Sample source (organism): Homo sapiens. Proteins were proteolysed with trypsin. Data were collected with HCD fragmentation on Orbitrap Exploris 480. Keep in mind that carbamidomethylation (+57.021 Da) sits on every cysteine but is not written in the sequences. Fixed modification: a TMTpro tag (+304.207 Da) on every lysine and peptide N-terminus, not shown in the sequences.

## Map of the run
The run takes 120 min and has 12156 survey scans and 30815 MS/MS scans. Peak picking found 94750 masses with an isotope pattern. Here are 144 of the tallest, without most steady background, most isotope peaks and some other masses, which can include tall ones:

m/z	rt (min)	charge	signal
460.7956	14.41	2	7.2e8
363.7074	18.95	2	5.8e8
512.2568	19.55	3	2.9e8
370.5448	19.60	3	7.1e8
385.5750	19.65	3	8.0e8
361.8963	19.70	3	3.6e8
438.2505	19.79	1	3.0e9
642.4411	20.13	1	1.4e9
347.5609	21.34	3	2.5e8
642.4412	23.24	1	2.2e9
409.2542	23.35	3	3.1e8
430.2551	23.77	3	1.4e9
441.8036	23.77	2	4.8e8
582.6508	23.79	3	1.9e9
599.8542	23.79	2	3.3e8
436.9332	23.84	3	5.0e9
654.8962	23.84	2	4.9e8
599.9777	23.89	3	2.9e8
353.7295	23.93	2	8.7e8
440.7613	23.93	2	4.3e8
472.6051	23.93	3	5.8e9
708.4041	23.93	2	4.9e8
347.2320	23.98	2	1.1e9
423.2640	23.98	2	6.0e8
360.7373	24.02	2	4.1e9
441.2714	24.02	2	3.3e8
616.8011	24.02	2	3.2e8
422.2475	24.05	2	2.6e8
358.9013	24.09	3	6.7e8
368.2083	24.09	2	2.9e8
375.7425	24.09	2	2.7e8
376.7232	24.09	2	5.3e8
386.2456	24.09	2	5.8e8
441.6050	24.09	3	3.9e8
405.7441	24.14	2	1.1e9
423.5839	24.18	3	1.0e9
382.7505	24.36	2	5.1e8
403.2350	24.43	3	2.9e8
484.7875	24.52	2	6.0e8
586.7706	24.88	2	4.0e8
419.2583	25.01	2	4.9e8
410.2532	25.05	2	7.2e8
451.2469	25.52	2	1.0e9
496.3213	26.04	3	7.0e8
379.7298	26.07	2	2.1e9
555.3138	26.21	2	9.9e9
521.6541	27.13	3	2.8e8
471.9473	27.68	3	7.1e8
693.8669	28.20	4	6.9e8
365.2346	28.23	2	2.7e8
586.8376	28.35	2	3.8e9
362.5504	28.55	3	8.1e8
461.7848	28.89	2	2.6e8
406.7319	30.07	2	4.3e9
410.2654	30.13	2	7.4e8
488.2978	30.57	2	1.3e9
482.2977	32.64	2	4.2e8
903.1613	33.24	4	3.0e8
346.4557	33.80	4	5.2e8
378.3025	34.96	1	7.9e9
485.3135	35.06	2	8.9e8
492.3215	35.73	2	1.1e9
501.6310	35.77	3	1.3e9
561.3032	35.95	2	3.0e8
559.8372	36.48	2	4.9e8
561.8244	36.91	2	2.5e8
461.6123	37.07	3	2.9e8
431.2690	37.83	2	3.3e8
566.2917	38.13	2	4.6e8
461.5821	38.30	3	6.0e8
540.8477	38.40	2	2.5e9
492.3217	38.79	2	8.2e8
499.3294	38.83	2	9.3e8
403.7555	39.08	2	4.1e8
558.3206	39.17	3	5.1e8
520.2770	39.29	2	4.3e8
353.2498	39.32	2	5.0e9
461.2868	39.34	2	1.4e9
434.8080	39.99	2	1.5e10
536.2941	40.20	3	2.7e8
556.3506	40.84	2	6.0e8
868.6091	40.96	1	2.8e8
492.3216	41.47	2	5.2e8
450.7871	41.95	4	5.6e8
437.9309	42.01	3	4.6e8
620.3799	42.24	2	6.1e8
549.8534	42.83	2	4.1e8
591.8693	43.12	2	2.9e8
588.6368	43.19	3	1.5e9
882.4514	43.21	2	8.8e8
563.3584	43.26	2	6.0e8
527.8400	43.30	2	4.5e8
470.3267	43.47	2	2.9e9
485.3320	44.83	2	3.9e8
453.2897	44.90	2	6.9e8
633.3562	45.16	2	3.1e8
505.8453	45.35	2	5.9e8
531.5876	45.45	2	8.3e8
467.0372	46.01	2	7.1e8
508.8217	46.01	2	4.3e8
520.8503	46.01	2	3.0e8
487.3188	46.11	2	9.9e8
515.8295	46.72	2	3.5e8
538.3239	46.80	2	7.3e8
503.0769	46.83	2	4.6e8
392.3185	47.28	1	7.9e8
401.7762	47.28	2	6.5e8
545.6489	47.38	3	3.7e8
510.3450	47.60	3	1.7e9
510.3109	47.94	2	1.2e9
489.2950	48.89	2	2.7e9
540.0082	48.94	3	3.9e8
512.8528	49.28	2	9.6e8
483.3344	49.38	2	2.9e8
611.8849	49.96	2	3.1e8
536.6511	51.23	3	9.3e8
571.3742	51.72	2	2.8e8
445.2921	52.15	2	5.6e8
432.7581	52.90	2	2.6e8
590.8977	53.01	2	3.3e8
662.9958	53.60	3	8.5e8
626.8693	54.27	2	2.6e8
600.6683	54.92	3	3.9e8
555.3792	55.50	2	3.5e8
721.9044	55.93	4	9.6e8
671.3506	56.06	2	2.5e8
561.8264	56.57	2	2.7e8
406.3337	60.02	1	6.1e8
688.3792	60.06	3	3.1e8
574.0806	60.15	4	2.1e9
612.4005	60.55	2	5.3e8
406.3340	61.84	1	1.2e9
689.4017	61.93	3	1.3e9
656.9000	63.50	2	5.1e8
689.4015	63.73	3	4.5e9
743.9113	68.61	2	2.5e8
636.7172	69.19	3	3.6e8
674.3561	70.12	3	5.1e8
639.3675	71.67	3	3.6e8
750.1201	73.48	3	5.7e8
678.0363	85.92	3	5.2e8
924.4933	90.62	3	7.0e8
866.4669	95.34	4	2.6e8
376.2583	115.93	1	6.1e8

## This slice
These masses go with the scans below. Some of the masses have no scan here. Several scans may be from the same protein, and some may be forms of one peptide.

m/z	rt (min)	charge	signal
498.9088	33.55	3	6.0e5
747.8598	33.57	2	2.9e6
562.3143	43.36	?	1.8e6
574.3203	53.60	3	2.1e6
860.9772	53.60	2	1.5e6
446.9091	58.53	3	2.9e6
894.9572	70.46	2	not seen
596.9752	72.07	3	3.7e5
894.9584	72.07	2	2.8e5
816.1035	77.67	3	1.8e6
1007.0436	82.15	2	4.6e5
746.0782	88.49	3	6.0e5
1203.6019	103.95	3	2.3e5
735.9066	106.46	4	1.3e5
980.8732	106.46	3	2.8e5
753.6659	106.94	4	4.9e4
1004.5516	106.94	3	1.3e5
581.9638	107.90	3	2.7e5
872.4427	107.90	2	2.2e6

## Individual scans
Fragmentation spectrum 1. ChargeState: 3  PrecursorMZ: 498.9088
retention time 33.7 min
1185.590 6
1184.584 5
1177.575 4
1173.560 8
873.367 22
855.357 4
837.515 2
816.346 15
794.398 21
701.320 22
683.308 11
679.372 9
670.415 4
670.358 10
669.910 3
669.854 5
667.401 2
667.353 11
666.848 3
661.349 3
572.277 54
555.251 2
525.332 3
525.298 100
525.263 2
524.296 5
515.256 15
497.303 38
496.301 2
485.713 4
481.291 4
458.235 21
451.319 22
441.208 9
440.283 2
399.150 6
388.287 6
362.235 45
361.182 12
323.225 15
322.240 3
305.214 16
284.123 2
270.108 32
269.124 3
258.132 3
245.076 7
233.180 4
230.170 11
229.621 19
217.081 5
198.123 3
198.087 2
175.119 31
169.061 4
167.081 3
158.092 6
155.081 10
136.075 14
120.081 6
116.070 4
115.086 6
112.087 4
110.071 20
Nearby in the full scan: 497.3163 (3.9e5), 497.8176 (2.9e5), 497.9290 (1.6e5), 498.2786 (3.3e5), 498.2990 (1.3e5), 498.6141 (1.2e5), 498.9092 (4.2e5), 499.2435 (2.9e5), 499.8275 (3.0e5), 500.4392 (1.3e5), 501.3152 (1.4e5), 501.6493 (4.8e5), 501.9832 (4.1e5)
Leading candidate: GYPGDEGGPGER, probability 99%
From: Collagen alpha-3(VI) chain (COL6A3, P12111)
Fragment annotation: 112.087 is Imm-R-17 | 136.075 is Imm-Y | 155.081 is int PG | 158.092 is y(1)-17 | 175.119 is y(1) | 217.081 is int DE-28 | 229.621 is y(4)^2 | 245.076 is int DE | 258.132 is y(5)^2 | 269.124 is int GGPG | 270.108 is int PGD | 284.123 is int PGE | 305.214 is whole tag | 361.182 is y(3) | 362.235 is b(1) | 399.150 is int PGDE | 441.208 is y(4)-17 | 458.235 is y(4) | 485.713 is y(10)^2 | 497.303 is a(2) | 515.256 is y(5) | 525.298 is b(2) | 555.251 is y(6)-17 | 572.277 is y(6) | 679.372 is b(4) | 683.308 is y(7)-18 | 701.320 is y(7) | 794.398 is b(5) | 816.346 is y(8) | 855.357 is y(9)-18 | 873.367 is y(9)

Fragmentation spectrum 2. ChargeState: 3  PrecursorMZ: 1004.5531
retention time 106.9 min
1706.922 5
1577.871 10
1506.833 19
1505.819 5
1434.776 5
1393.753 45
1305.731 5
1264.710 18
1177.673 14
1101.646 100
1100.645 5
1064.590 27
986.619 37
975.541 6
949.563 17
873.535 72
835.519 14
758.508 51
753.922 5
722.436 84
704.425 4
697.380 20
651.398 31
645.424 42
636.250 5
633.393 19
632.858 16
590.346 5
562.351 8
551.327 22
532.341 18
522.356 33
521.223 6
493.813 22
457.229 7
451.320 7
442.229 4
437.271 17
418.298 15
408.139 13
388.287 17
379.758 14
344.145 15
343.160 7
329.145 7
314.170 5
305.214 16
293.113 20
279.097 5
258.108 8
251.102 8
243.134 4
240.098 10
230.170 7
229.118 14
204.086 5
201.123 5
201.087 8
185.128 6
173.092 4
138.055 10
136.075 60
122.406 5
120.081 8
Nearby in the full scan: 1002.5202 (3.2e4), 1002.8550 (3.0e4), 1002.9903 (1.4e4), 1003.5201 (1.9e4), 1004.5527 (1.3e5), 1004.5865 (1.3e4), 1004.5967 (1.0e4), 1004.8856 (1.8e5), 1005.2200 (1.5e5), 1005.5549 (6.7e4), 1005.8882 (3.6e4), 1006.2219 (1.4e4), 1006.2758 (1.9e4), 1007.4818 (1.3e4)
Leading candidate: LNLLDLDYELAEQLDNIAEKA, probability 99%
From: Collagen alpha-3(VI) chain (COL6A3, P12111)
Fragment annotation: 136.075 is Imm-Y | 173.092 is int AE-28 | 185.128 is int LA | 201.087 is int AE | 201.123 is int LD-28 | 229.118 is int LD | 240.098 is int EQ-18 | 243.134 is int EL | 251.102 is int DY-28 | 258.108 is int EQ | 279.097 is int DY | 293.113 is int YE | 305.214 is whole tag | 314.170 is int ELA | 329.145 is int AEQ | 343.160 is int LDN | 344.145 is int DLD | 408.139 is int DYE | 418.298 is b(1) | 442.229 is int LAEQ | 457.229 is int LDLD | 521.223 is int LDYE | 522.356 is y(2) | 532.341 is b(2) | 562.351 is int EK | 633.393 is y(3)-18 | 645.424 is b(3) | 651.398 is y(3) | 704.425 is y(4)-18 | 722.436 is y(4) | 758.508 is b(4) | 835.519 is y(5) | 873.535 is b(5) | 949.563 is y(6) | 986.619 is b(6) | 1064.590 is y(7) | 1101.646 is b(7) | 1177.673 is y(8) | 1264.710 is b(8) | 1305.731 is y(9) | 1393.753 is b(9) | 1434.776 is y(10) | 1505.819 is y(11) | 1506.833 is b(10) | 1577.871 is b(11) | 1706.922 is b(12)

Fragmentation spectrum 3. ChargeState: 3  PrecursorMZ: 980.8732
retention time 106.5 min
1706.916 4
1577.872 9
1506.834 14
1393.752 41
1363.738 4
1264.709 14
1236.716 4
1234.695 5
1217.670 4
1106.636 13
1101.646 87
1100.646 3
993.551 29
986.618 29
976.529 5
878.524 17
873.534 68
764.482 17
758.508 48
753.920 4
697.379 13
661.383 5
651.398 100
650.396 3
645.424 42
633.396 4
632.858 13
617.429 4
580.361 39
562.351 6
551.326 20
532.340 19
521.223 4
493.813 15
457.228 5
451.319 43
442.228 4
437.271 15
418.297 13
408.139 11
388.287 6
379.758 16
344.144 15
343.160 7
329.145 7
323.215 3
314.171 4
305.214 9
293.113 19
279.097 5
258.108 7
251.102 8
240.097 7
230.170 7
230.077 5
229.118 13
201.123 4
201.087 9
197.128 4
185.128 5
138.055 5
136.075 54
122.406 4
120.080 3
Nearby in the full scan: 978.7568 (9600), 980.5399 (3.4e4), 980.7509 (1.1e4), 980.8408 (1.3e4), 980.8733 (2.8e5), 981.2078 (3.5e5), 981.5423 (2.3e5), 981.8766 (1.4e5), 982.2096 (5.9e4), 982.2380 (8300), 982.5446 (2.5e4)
Compared with scan 2, the neutral mass is about 71.04 Da lighter. The peaks in common include that scan's b(5), b(6), b(7), b(8), b(9), b(10), b(11) and b(12). Shifted by that mass: scan 2's y(2) to 451.319 (y(1) here), y(3) to 580.361 (y(2) here), y(4) to 651.398 (y(3) here), y(5) to 764.482 (y(4) here), y(6) to 878.524 (y(5) here).
Leading candidate: LNLLDLDYELAEQLDNIAEK, probability 99%
From: Collagen alpha-3(VI) chain (COL6A3, P12111)
Fragment annotation: 136.075 is Imm-Y | 185.128 is int LA | 201.087 is int AE | 201.123 is int LD-28 | 229.118 is int LD | 230.077 is int DN | 240.097 is int EQ-18 | 251.102 is int DY-28 | 258.108 is int EQ | 279.097 is int DY | 293.113 is int YE | 305.214 is whole tag | 314.171 is int ELA | 329.145 is int AEQ | 343.160 is int LDN | 344.144 is int DLD | 408.139 is int DYE | 418.297 is b(1) | 442.228 is int LAEQ | 451.319 is y(1) | 457.228 is int LDLD | 521.223 is int LDYE | 532.340 is b(2) | 562.351 is y(2)-18 | 580.361 is y(2) | 617.429 is a(3) | 645.424 is b(3) | 651.398 is y(3) | 758.508 is b(4) | 764.482 is y(4) | 873.534 is b(5) | 878.524 is y(5) | 976.529 is y(6)-17 | 986.618 is b(6) | 993.551 is y(6) | 1101.646 is b(7) | 1106.636 is y(7) | 1217.670 is y(8)-17 | 1234.695 is y(8) | 1236.716 is a(8) | 1264.709 is b(8) | 1363.738 is y(9) | 1393.752 is b(9) | 1506.834 is b(10) | 1577.872 is b(11) | 1706.916 is b(12)

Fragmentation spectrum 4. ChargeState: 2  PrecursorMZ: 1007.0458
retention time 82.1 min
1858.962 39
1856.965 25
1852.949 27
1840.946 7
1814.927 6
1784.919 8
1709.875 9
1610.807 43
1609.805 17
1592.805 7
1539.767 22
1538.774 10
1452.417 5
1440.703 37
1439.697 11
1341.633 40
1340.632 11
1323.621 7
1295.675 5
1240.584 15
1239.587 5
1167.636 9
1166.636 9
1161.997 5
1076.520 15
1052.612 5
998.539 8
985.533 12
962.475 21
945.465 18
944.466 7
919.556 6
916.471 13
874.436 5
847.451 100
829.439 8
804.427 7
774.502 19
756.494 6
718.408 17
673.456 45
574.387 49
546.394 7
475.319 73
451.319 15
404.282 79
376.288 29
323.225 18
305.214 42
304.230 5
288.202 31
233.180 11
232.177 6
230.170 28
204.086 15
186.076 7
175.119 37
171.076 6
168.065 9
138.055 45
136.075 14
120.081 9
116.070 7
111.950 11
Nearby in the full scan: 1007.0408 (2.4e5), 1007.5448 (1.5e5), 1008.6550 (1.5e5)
Leading candidate: VAVVTYNN[+0.9840]EVTTEIR, probability 99%
From: Collagen alpha-3(VI) chain (COL6A3, P12111)
Fragment annotation: 136.075 is Imm-Y | 175.119 is y(1) | 288.202 is y(2) | 305.214 is whole tag | 376.288 is a(1) | 404.282 is b(1) | 475.319 is b(2) | 546.394 is a(3) | 574.387 is b(3) | 673.456 is b(4) | 718.408 is y(6) | 756.494 is b(5)-18 | 774.502 is b(5) | 829.439 is y(7)-18 | 847.451 is y(7) | 919.556 is b(6)-18 | 944.466 is y(8)-18 | 962.475 is y(8) | 998.539 is p-17^2 | 1076.520 is y(9) | 1166.636 is b(8) | 1167.636 is b(8) M+1 | 1239.587 is y(10) | 1295.675 is b(9) | 1340.632 is y(11) | 1439.697 is y(12) | 1538.774 is y(13) | 1609.805 is y(14)

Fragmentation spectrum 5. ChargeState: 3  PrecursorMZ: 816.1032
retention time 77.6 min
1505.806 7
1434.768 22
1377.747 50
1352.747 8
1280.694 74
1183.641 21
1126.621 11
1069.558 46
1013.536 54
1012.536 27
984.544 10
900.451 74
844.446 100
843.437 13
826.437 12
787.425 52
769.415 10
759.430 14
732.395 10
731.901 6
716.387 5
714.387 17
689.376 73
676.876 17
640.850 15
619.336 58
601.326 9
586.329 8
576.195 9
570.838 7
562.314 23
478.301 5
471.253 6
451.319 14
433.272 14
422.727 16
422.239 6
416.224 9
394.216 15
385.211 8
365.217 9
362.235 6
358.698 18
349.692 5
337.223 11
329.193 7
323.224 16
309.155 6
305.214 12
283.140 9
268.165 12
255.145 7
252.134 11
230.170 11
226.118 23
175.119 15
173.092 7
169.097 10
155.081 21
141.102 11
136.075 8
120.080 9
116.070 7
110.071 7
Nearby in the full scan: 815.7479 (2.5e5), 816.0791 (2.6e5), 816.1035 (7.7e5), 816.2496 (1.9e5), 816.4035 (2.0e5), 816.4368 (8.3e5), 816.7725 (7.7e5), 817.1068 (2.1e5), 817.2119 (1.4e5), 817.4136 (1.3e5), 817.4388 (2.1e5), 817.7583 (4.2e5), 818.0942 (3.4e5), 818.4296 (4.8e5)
Leading candidate: GAQ[+0.9840]GPAGPAGPPGLIGEQGISGPR, probability 99%
From: Collagen alpha-3(VI) chain (COL6A3, P12111)
Fragment annotation: 141.102 is int PA-28 | 155.081 is int GP | 169.097 is int PA | 175.119 is y(1) | 226.118 is int GPA | 252.134 is int GPP | 255.145 is y(2)-17 | 268.165 is int PGL | 283.140 is int GPAG | 305.214 is whole tag | 309.155 is int GPPG | 329.193 is y(3) | 362.235 is b(1) | 365.217 is int PPGL | 416.224 is y(4) | 433.272 is b(2) | 478.301 is int PPGLI | 562.314 is b(3) | 586.329 is y(6) | 601.326 is b(4)-18 | 619.336 is b(4) | 640.850 is y(13)^2 | 689.376 is y(14)^2 | 714.387 is y(7) | 716.387 is b(5) | 759.430 is a(6) | 769.415 is b(6)-18 | 787.425 is b(6) | 826.437 is b(7)-18 | 843.437 is y(8) | 844.446 is b(7) | 900.451 is y(9) | 984.544 is a(9) | 1012.536 is b(9) | 1013.536 is y(10) | 1069.558 is b(10) | 1126.621 is y(11) | 1183.641 is y(12) | 1280.694 is y(13) | 1377.747 is y(14) | 1434.768 is y(15) | 1505.806 is y(16)

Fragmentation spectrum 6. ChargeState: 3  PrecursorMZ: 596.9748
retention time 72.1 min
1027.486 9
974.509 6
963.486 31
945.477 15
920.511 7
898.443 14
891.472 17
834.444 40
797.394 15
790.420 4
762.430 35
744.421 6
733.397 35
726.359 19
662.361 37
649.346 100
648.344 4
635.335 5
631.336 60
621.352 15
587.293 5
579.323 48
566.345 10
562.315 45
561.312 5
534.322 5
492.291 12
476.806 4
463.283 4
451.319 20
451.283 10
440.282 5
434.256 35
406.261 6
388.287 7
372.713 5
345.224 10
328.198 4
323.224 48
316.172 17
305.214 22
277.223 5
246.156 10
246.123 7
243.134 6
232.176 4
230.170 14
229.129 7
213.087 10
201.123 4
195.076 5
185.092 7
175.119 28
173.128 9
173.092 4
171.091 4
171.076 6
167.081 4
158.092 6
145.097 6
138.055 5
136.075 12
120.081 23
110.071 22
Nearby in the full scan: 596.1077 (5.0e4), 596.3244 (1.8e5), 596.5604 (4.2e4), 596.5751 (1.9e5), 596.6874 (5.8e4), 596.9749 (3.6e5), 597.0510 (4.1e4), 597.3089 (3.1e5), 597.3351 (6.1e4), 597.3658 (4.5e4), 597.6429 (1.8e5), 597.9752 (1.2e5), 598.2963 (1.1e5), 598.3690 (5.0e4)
Leading candidate: Q[+0.9840]QSLETAM[+15.9949]SFVAR, probability 99%
From: Collagen alpha-3(VI) chain (COL6A3, P12111)
Fragment annotation: 120.081 is Imm-F | 145.097 is int TA-28 | 158.092 is y(1)-17 | 173.092 is int TA | 173.128 is int SL-28 | 175.119 is y(1) | 201.123 is int SL | 229.129 is y(2)-17 | 243.134 is int LE | 246.156 is y(2) | 305.214 is whole tag | 328.198 is y(3)-17 | 345.224 is y(3) | 406.261 is a(1) | 434.256 is b(1) | 492.291 is y(4) | 534.322 is a(2) | 561.312 is y(5)-18 | 562.315 is b(2) | 579.323 is y(5) | 621.352 is a(3) | 631.336 is b(3)-18 | 649.346 is b(3) | 662.361 is y(6)-64 | 726.359 is y(6) | 733.397 is y(7)-64 | 744.421 is b(4)-18 | 762.430 is b(4) | 797.394 is y(7) | 834.444 is y(8)-64 | 891.472 is b(5) | 898.443 is y(8) | 963.486 is y(9)-64 | 974.509 is b(6)-18 | 1027.486 is y(9)

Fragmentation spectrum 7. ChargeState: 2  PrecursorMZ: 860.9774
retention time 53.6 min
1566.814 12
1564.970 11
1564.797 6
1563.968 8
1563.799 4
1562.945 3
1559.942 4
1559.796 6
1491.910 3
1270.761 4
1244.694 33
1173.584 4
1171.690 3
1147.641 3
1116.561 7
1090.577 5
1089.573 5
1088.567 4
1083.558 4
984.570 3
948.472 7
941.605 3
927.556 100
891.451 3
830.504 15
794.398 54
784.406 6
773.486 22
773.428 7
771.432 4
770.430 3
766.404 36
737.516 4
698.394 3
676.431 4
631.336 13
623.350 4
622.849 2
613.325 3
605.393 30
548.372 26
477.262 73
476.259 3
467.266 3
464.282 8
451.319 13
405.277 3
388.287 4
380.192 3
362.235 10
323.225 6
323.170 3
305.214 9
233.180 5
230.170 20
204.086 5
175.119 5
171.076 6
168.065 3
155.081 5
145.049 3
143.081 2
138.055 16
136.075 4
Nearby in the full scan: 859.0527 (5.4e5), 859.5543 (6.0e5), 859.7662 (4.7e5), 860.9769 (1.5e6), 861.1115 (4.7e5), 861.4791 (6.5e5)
Leading candidate: GDPGYPGPAGPK, probability 99%
From: Collagen alpha-3(VI) chain (COL6A3, P12111)
Fragment annotation: 136.075 is Imm-Y | 155.081 is int PG | 305.214 is whole tag | 323.170 is int PGPA | 362.235 is b(1) | 380.192 is int PGPAG | 451.319 is y(1) | 464.282 is y(7)^2 | 477.262 is b(2) | 548.372 is y(2) | 605.393 is y(3) | 613.325 is b(4)-18 | 622.849 is y(10)^2 | 631.336 is b(4) | 676.431 is y(4) | 766.404 is a(5) | 773.486 is y(5) | 794.398 is b(5) | 830.504 is y(6) | 891.451 is b(6) | 927.556 is y(7) | 948.472 is b(7) | 1088.567 is a(9) | 1089.573 is a(9) M+1 | 1090.577 is a(9) M+2 | 1116.561 is b(9) | 1147.641 is y(9) | 1173.584 is b(10) | 1244.694 is y(10)

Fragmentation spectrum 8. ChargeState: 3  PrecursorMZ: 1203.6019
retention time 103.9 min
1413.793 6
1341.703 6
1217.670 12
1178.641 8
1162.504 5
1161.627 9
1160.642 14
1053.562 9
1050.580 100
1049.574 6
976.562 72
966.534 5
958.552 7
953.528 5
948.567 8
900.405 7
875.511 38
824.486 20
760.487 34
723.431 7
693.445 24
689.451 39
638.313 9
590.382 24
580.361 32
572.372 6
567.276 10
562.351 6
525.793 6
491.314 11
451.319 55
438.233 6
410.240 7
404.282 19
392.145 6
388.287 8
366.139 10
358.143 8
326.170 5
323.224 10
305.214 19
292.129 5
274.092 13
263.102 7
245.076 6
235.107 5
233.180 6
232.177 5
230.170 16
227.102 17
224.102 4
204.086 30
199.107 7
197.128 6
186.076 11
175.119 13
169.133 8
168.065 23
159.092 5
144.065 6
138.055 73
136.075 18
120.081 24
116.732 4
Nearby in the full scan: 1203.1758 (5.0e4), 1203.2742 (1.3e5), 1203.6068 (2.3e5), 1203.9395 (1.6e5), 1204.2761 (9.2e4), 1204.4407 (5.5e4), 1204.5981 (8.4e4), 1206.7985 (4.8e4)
Leading candidate: VSVVAN[+0.9840]TPSGPVEAFDFDEYQPEMLEK at M+1, probability 90%
From: Collagen alpha-3(VI) chain (COL6A3, P12111)
Fragment annotation: 120.081 is Imm-F | 136.075 is Imm-Y | 169.133 is int PV-28 | 197.128 is int PV | 199.107 is int TP | 227.102 is int PE | 235.107 is int FD-28 | 245.076 is int DE | 263.102 is int FD | 292.129 is int YQ | 305.214 is whole tag | 326.170 is int PVE | 358.143 is int PEM | 392.145 is int FDE | 404.282 is b(1) | 438.233 is int PSGPV | 451.319 is y(1) | 491.314 is b(2) | 525.793 is y(6)^2 | 562.351 is y(2)-18 | 567.276 is int PSGPVE | 572.372 is b(3)-18 | 580.361 is y(2) | 590.382 is b(3) | 689.451 is b(4) | 693.445 is y(3) | 760.487 is b(5) | 824.486 is y(4) | 875.511 is b(6) | 948.567 is a(7) | 953.528 is y(5) | 958.552 is b(7)-18 | 976.562 is b(7) | 1050.580 is y(6) | 1160.642 is b(9) | 1178.641 is y(7) | 1217.670 is b(10) | 1341.703 is y(8) | 1413.793 is b(12)

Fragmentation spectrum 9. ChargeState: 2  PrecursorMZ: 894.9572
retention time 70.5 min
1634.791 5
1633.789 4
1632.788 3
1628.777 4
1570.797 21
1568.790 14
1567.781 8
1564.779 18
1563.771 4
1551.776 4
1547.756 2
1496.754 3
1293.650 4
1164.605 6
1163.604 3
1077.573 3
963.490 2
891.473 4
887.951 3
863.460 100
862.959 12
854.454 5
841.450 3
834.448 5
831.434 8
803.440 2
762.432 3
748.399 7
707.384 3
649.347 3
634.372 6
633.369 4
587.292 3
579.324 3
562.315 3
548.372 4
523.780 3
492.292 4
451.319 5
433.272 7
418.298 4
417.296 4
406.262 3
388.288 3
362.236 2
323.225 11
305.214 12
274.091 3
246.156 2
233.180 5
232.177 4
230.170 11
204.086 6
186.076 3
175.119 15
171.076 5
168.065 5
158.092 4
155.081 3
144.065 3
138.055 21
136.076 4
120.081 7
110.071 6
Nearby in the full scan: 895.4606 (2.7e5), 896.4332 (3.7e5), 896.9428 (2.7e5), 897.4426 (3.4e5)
Same neutral mass as scan 6, in a different charge state, but 2 min earlier. A modification may sit on another residue here, which would move the fragments between the two sites. The peaks in common include that scan's b(2), b(3), b(4), b(5), y(1), y(2), y(4) and y(5).
Leading candidate: QQ[+0.9840]SLETAM[+15.9949]SFVAR, probability 90%
From: Collagen alpha-3(VI) chain (COL6A3, P12111)
Fragment annotation: 120.081 is Imm-F | 158.092 is y(1)-17 | 175.119 is y(1) | 246.156 is y(2) | 305.214 is whole tag | 433.272 is b(1) | 492.292 is y(4) | 562.315 is b(2) | 579.324 is y(5) | 649.347 is b(3) | 762.432 is b(4) | 834.448 is y(8)-64 | 862.959 is p-64^2 | 891.473 is b(5) | 963.490 is y(9)-64 | 1163.604 is y(11)-64

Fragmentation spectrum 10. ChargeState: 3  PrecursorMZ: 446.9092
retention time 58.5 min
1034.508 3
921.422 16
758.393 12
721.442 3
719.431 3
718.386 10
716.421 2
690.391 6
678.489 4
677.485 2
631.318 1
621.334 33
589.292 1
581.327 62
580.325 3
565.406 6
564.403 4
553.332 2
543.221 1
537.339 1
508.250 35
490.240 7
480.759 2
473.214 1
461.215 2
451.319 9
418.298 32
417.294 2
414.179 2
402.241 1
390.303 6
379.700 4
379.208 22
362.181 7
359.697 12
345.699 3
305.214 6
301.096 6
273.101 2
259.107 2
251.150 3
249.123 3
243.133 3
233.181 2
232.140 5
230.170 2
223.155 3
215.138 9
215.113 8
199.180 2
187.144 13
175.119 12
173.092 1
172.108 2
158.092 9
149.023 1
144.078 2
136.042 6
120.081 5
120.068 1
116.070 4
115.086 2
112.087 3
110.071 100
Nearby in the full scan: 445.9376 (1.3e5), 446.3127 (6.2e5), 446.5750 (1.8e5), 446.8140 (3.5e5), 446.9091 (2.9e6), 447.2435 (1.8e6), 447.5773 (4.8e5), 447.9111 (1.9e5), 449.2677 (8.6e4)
Leading candidate: LM[+31.9898]HLEFGR, probability 90%
From: Collagen alpha-3(VI) chain (COL6A3, P12111)
Fragment annotation: 110.071 is Imm-H | 112.087 is Imm-R-17 | 120.081 is Imm-F | 158.092 is y(1)-17 | 175.119 is y(1) | 215.113 is y(2)-17 | 215.138 is int LE-28 | 223.155 is int HL-28 | 232.140 is y(2) | 243.133 is int LE | 251.150 is int HL | 273.101 is int M[+31.9898]H-28 | 301.096 is int M[+31.9898]H | 305.214 is whole tag | 359.697 is b(3)^2 | 362.181 is y(3)-17 | 379.208 is y(3) | 379.700 is y(6)^2 | 390.303 is a(1) | 414.179 is int M[+31.9898]HL | 418.298 is b(1) | 461.215 is y(7)^2 | 480.759 is b(5)^2 | 490.240 is y(4)-18 | 508.250 is y(4) | 543.221 is int M[+31.9898]HLE | 553.332 is a(2) | 581.327 is b(2) | 621.334 is y(5) | 690.391 is a(3) | 718.386 is b(3) | 758.393 is y(6) | 921.422 is y(7)

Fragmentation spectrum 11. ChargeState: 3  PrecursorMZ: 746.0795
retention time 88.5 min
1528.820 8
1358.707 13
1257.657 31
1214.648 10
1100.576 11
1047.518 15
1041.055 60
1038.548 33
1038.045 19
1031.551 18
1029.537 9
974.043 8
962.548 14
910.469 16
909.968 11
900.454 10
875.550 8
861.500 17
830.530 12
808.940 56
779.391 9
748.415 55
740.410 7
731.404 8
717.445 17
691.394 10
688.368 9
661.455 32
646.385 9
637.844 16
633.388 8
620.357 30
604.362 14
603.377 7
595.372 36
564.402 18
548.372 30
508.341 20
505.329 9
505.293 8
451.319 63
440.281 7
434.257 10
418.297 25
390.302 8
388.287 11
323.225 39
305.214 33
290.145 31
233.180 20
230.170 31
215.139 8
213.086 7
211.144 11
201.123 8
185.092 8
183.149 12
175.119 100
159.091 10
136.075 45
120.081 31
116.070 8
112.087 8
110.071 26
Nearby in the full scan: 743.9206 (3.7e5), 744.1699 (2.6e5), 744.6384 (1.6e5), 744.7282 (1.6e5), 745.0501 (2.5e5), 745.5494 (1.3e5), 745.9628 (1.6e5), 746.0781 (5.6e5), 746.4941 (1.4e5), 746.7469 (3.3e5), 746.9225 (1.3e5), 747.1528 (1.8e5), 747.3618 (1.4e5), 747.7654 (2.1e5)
Leading candidate: LSDAGITPLFLTRQEDR, probability 99%
From: Collagen alpha-3(VI) chain (COL6A3, P12111)
Fragment annotation: 112.087 is Imm-R-17 | 120.081 is Imm-F | 175.119 is y(1) | 183.149 is int PL-28 | 211.144 is int PL | 215.139 is int IT | 290.145 is y(2) | 305.214 is whole tag | 390.302 is a(1) | 418.297 is b(1) | 505.329 is b(2) | 620.357 is b(3) | 637.844 is y(10)^2 | 688.368 is y(11)^2 | 691.394 is b(4) | 740.410 is p-17^3 | 748.415 is b(5) | 808.940 is y(14)^2 | 861.500 is b(6) | 900.454 is y(7)-17 | 909.968 is y(16)^2 | 910.469 is y(16)^2 M+1 | 962.548 is b(7) | 974.043 is b(15)^2 | 1031.551 is b(16)^2 | 1047.518 is y(8)-17 | 1257.657 is y(10)-17 | 1358.707 is y(11)-17 | 1528.820 is y(13)-17

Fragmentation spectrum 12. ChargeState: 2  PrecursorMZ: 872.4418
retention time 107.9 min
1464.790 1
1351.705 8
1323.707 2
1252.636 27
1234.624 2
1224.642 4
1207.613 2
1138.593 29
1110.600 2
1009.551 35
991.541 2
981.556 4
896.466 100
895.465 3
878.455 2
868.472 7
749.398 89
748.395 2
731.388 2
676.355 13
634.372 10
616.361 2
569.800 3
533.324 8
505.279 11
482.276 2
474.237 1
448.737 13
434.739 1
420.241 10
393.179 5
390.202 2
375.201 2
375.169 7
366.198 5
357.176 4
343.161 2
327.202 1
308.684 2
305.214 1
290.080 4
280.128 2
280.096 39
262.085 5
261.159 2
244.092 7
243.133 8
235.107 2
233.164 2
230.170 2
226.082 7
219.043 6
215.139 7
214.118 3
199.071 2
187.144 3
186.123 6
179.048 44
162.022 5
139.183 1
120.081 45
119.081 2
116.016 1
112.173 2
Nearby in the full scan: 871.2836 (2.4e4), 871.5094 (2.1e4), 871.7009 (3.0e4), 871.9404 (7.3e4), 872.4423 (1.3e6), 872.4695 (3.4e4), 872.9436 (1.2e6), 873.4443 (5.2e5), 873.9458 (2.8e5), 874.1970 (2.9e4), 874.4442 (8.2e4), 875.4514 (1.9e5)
Leading candidate: DLTDFLENVLTC, probability 99%
From: Collagen alpha-3(VI) chain (COL6A3, P12111)
Fragment annotation: 120.081 is Imm-F | 179.048 is y(1) | 186.123 is int NV-28 | 187.144 is int LT-28 | 214.118 is int NV | 215.139 is int LT | 226.082 is int EN-18 | 233.164 is int FL-28 | 243.133 is int LE | 244.092 is int EN | 261.159 is int FL | 262.085 is y(2)-18 | 280.096 is y(2) | 305.214 is whole tag | 327.202 is int NVL | 343.161 is int ENV | 357.176 is int LEN | 375.169 is y(3)-18 | 390.202 is int FLE | 393.179 is y(3) | 420.241 is b(1) | 474.237 is y(4)-18 | 533.324 is b(2) | 616.361 is b(3)-18 | 634.372 is b(3) | 731.388 is b(4)-18 | 749.398 is b(4) | 868.472 is a(5) | 878.455 is b(5)-18 | 896.466 is b(5) | 981.556 is a(6) | 991.541 is b(6)-18 | 1009.551 is b(6) | 1110.600 is a(7) | 1138.593 is b(7) | 1224.642 is a(8) | 1234.624 is b(8)-18 | 1252.636 is b(8) | 1323.707 is a(9) | 1351.705 is b(9) | 1464.790 is b(10)

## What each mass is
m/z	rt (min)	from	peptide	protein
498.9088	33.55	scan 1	GYPGDEGGPGER	COL6A3
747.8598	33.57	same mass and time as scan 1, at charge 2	GYPGDEGGPGER	COL6A3
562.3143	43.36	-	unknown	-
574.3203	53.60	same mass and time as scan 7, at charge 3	GDPGYPGPAGPK	COL6A3
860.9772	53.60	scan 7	GDPGYPGPAGPK	COL6A3
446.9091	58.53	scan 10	LM[+31.9898]HLEFGR	COL6A3
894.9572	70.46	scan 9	QQ[+0.9840]SLETAM[+15.9949]SFVAR	COL6A3
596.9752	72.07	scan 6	Q[+0.9840]QSLETAM[+15.9949]SFVAR	COL6A3
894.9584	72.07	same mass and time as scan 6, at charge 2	Q[+0.9840]QSLETAM[+15.9949]SFVAR	COL6A3
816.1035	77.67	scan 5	GAQ[+0.9840]GPAGPAGPPGLIGEQGISGPR	COL6A3
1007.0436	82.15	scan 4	VAVVTYNN[+0.9840]EVTTEIR	COL6A3
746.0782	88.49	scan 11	LSDAGITPLFLTRQEDR	COL6A3
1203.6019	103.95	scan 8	VSVVAN[+0.9840]TPSGPVEAFDFDEYQPEMLEK at M+1	COL6A3
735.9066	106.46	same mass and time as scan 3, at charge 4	LNLLDLDYELAEQLDNIAEK	COL6A3
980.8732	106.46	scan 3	LNLLDLDYELAEQLDNIAEK	COL6A3
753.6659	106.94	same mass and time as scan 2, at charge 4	LNLLDLDYELAEQLDNIAEKA	COL6A3
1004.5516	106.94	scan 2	LNLLDLDYELAEQLDNIAEKA	COL6A3
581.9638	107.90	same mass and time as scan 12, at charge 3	DLTDFLENVLTC	COL6A3
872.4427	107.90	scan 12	DLTDFLENVLTC	COL6A3

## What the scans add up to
- Scans 1, 2, 3, 4, 5, 6, 7, 8, 9, 10, 11 and 12: 11 peptides of Collagen alpha-3(VI) chain (COL6A3, P12111). These scans cover residues 1887-1913, 1991-1998, 2008-2028, 2062-2073, 2228-2251, 2356-2367, 2445-2459, 2484-2496, 2533-2549 and 2573-2584 of its 3177 residues.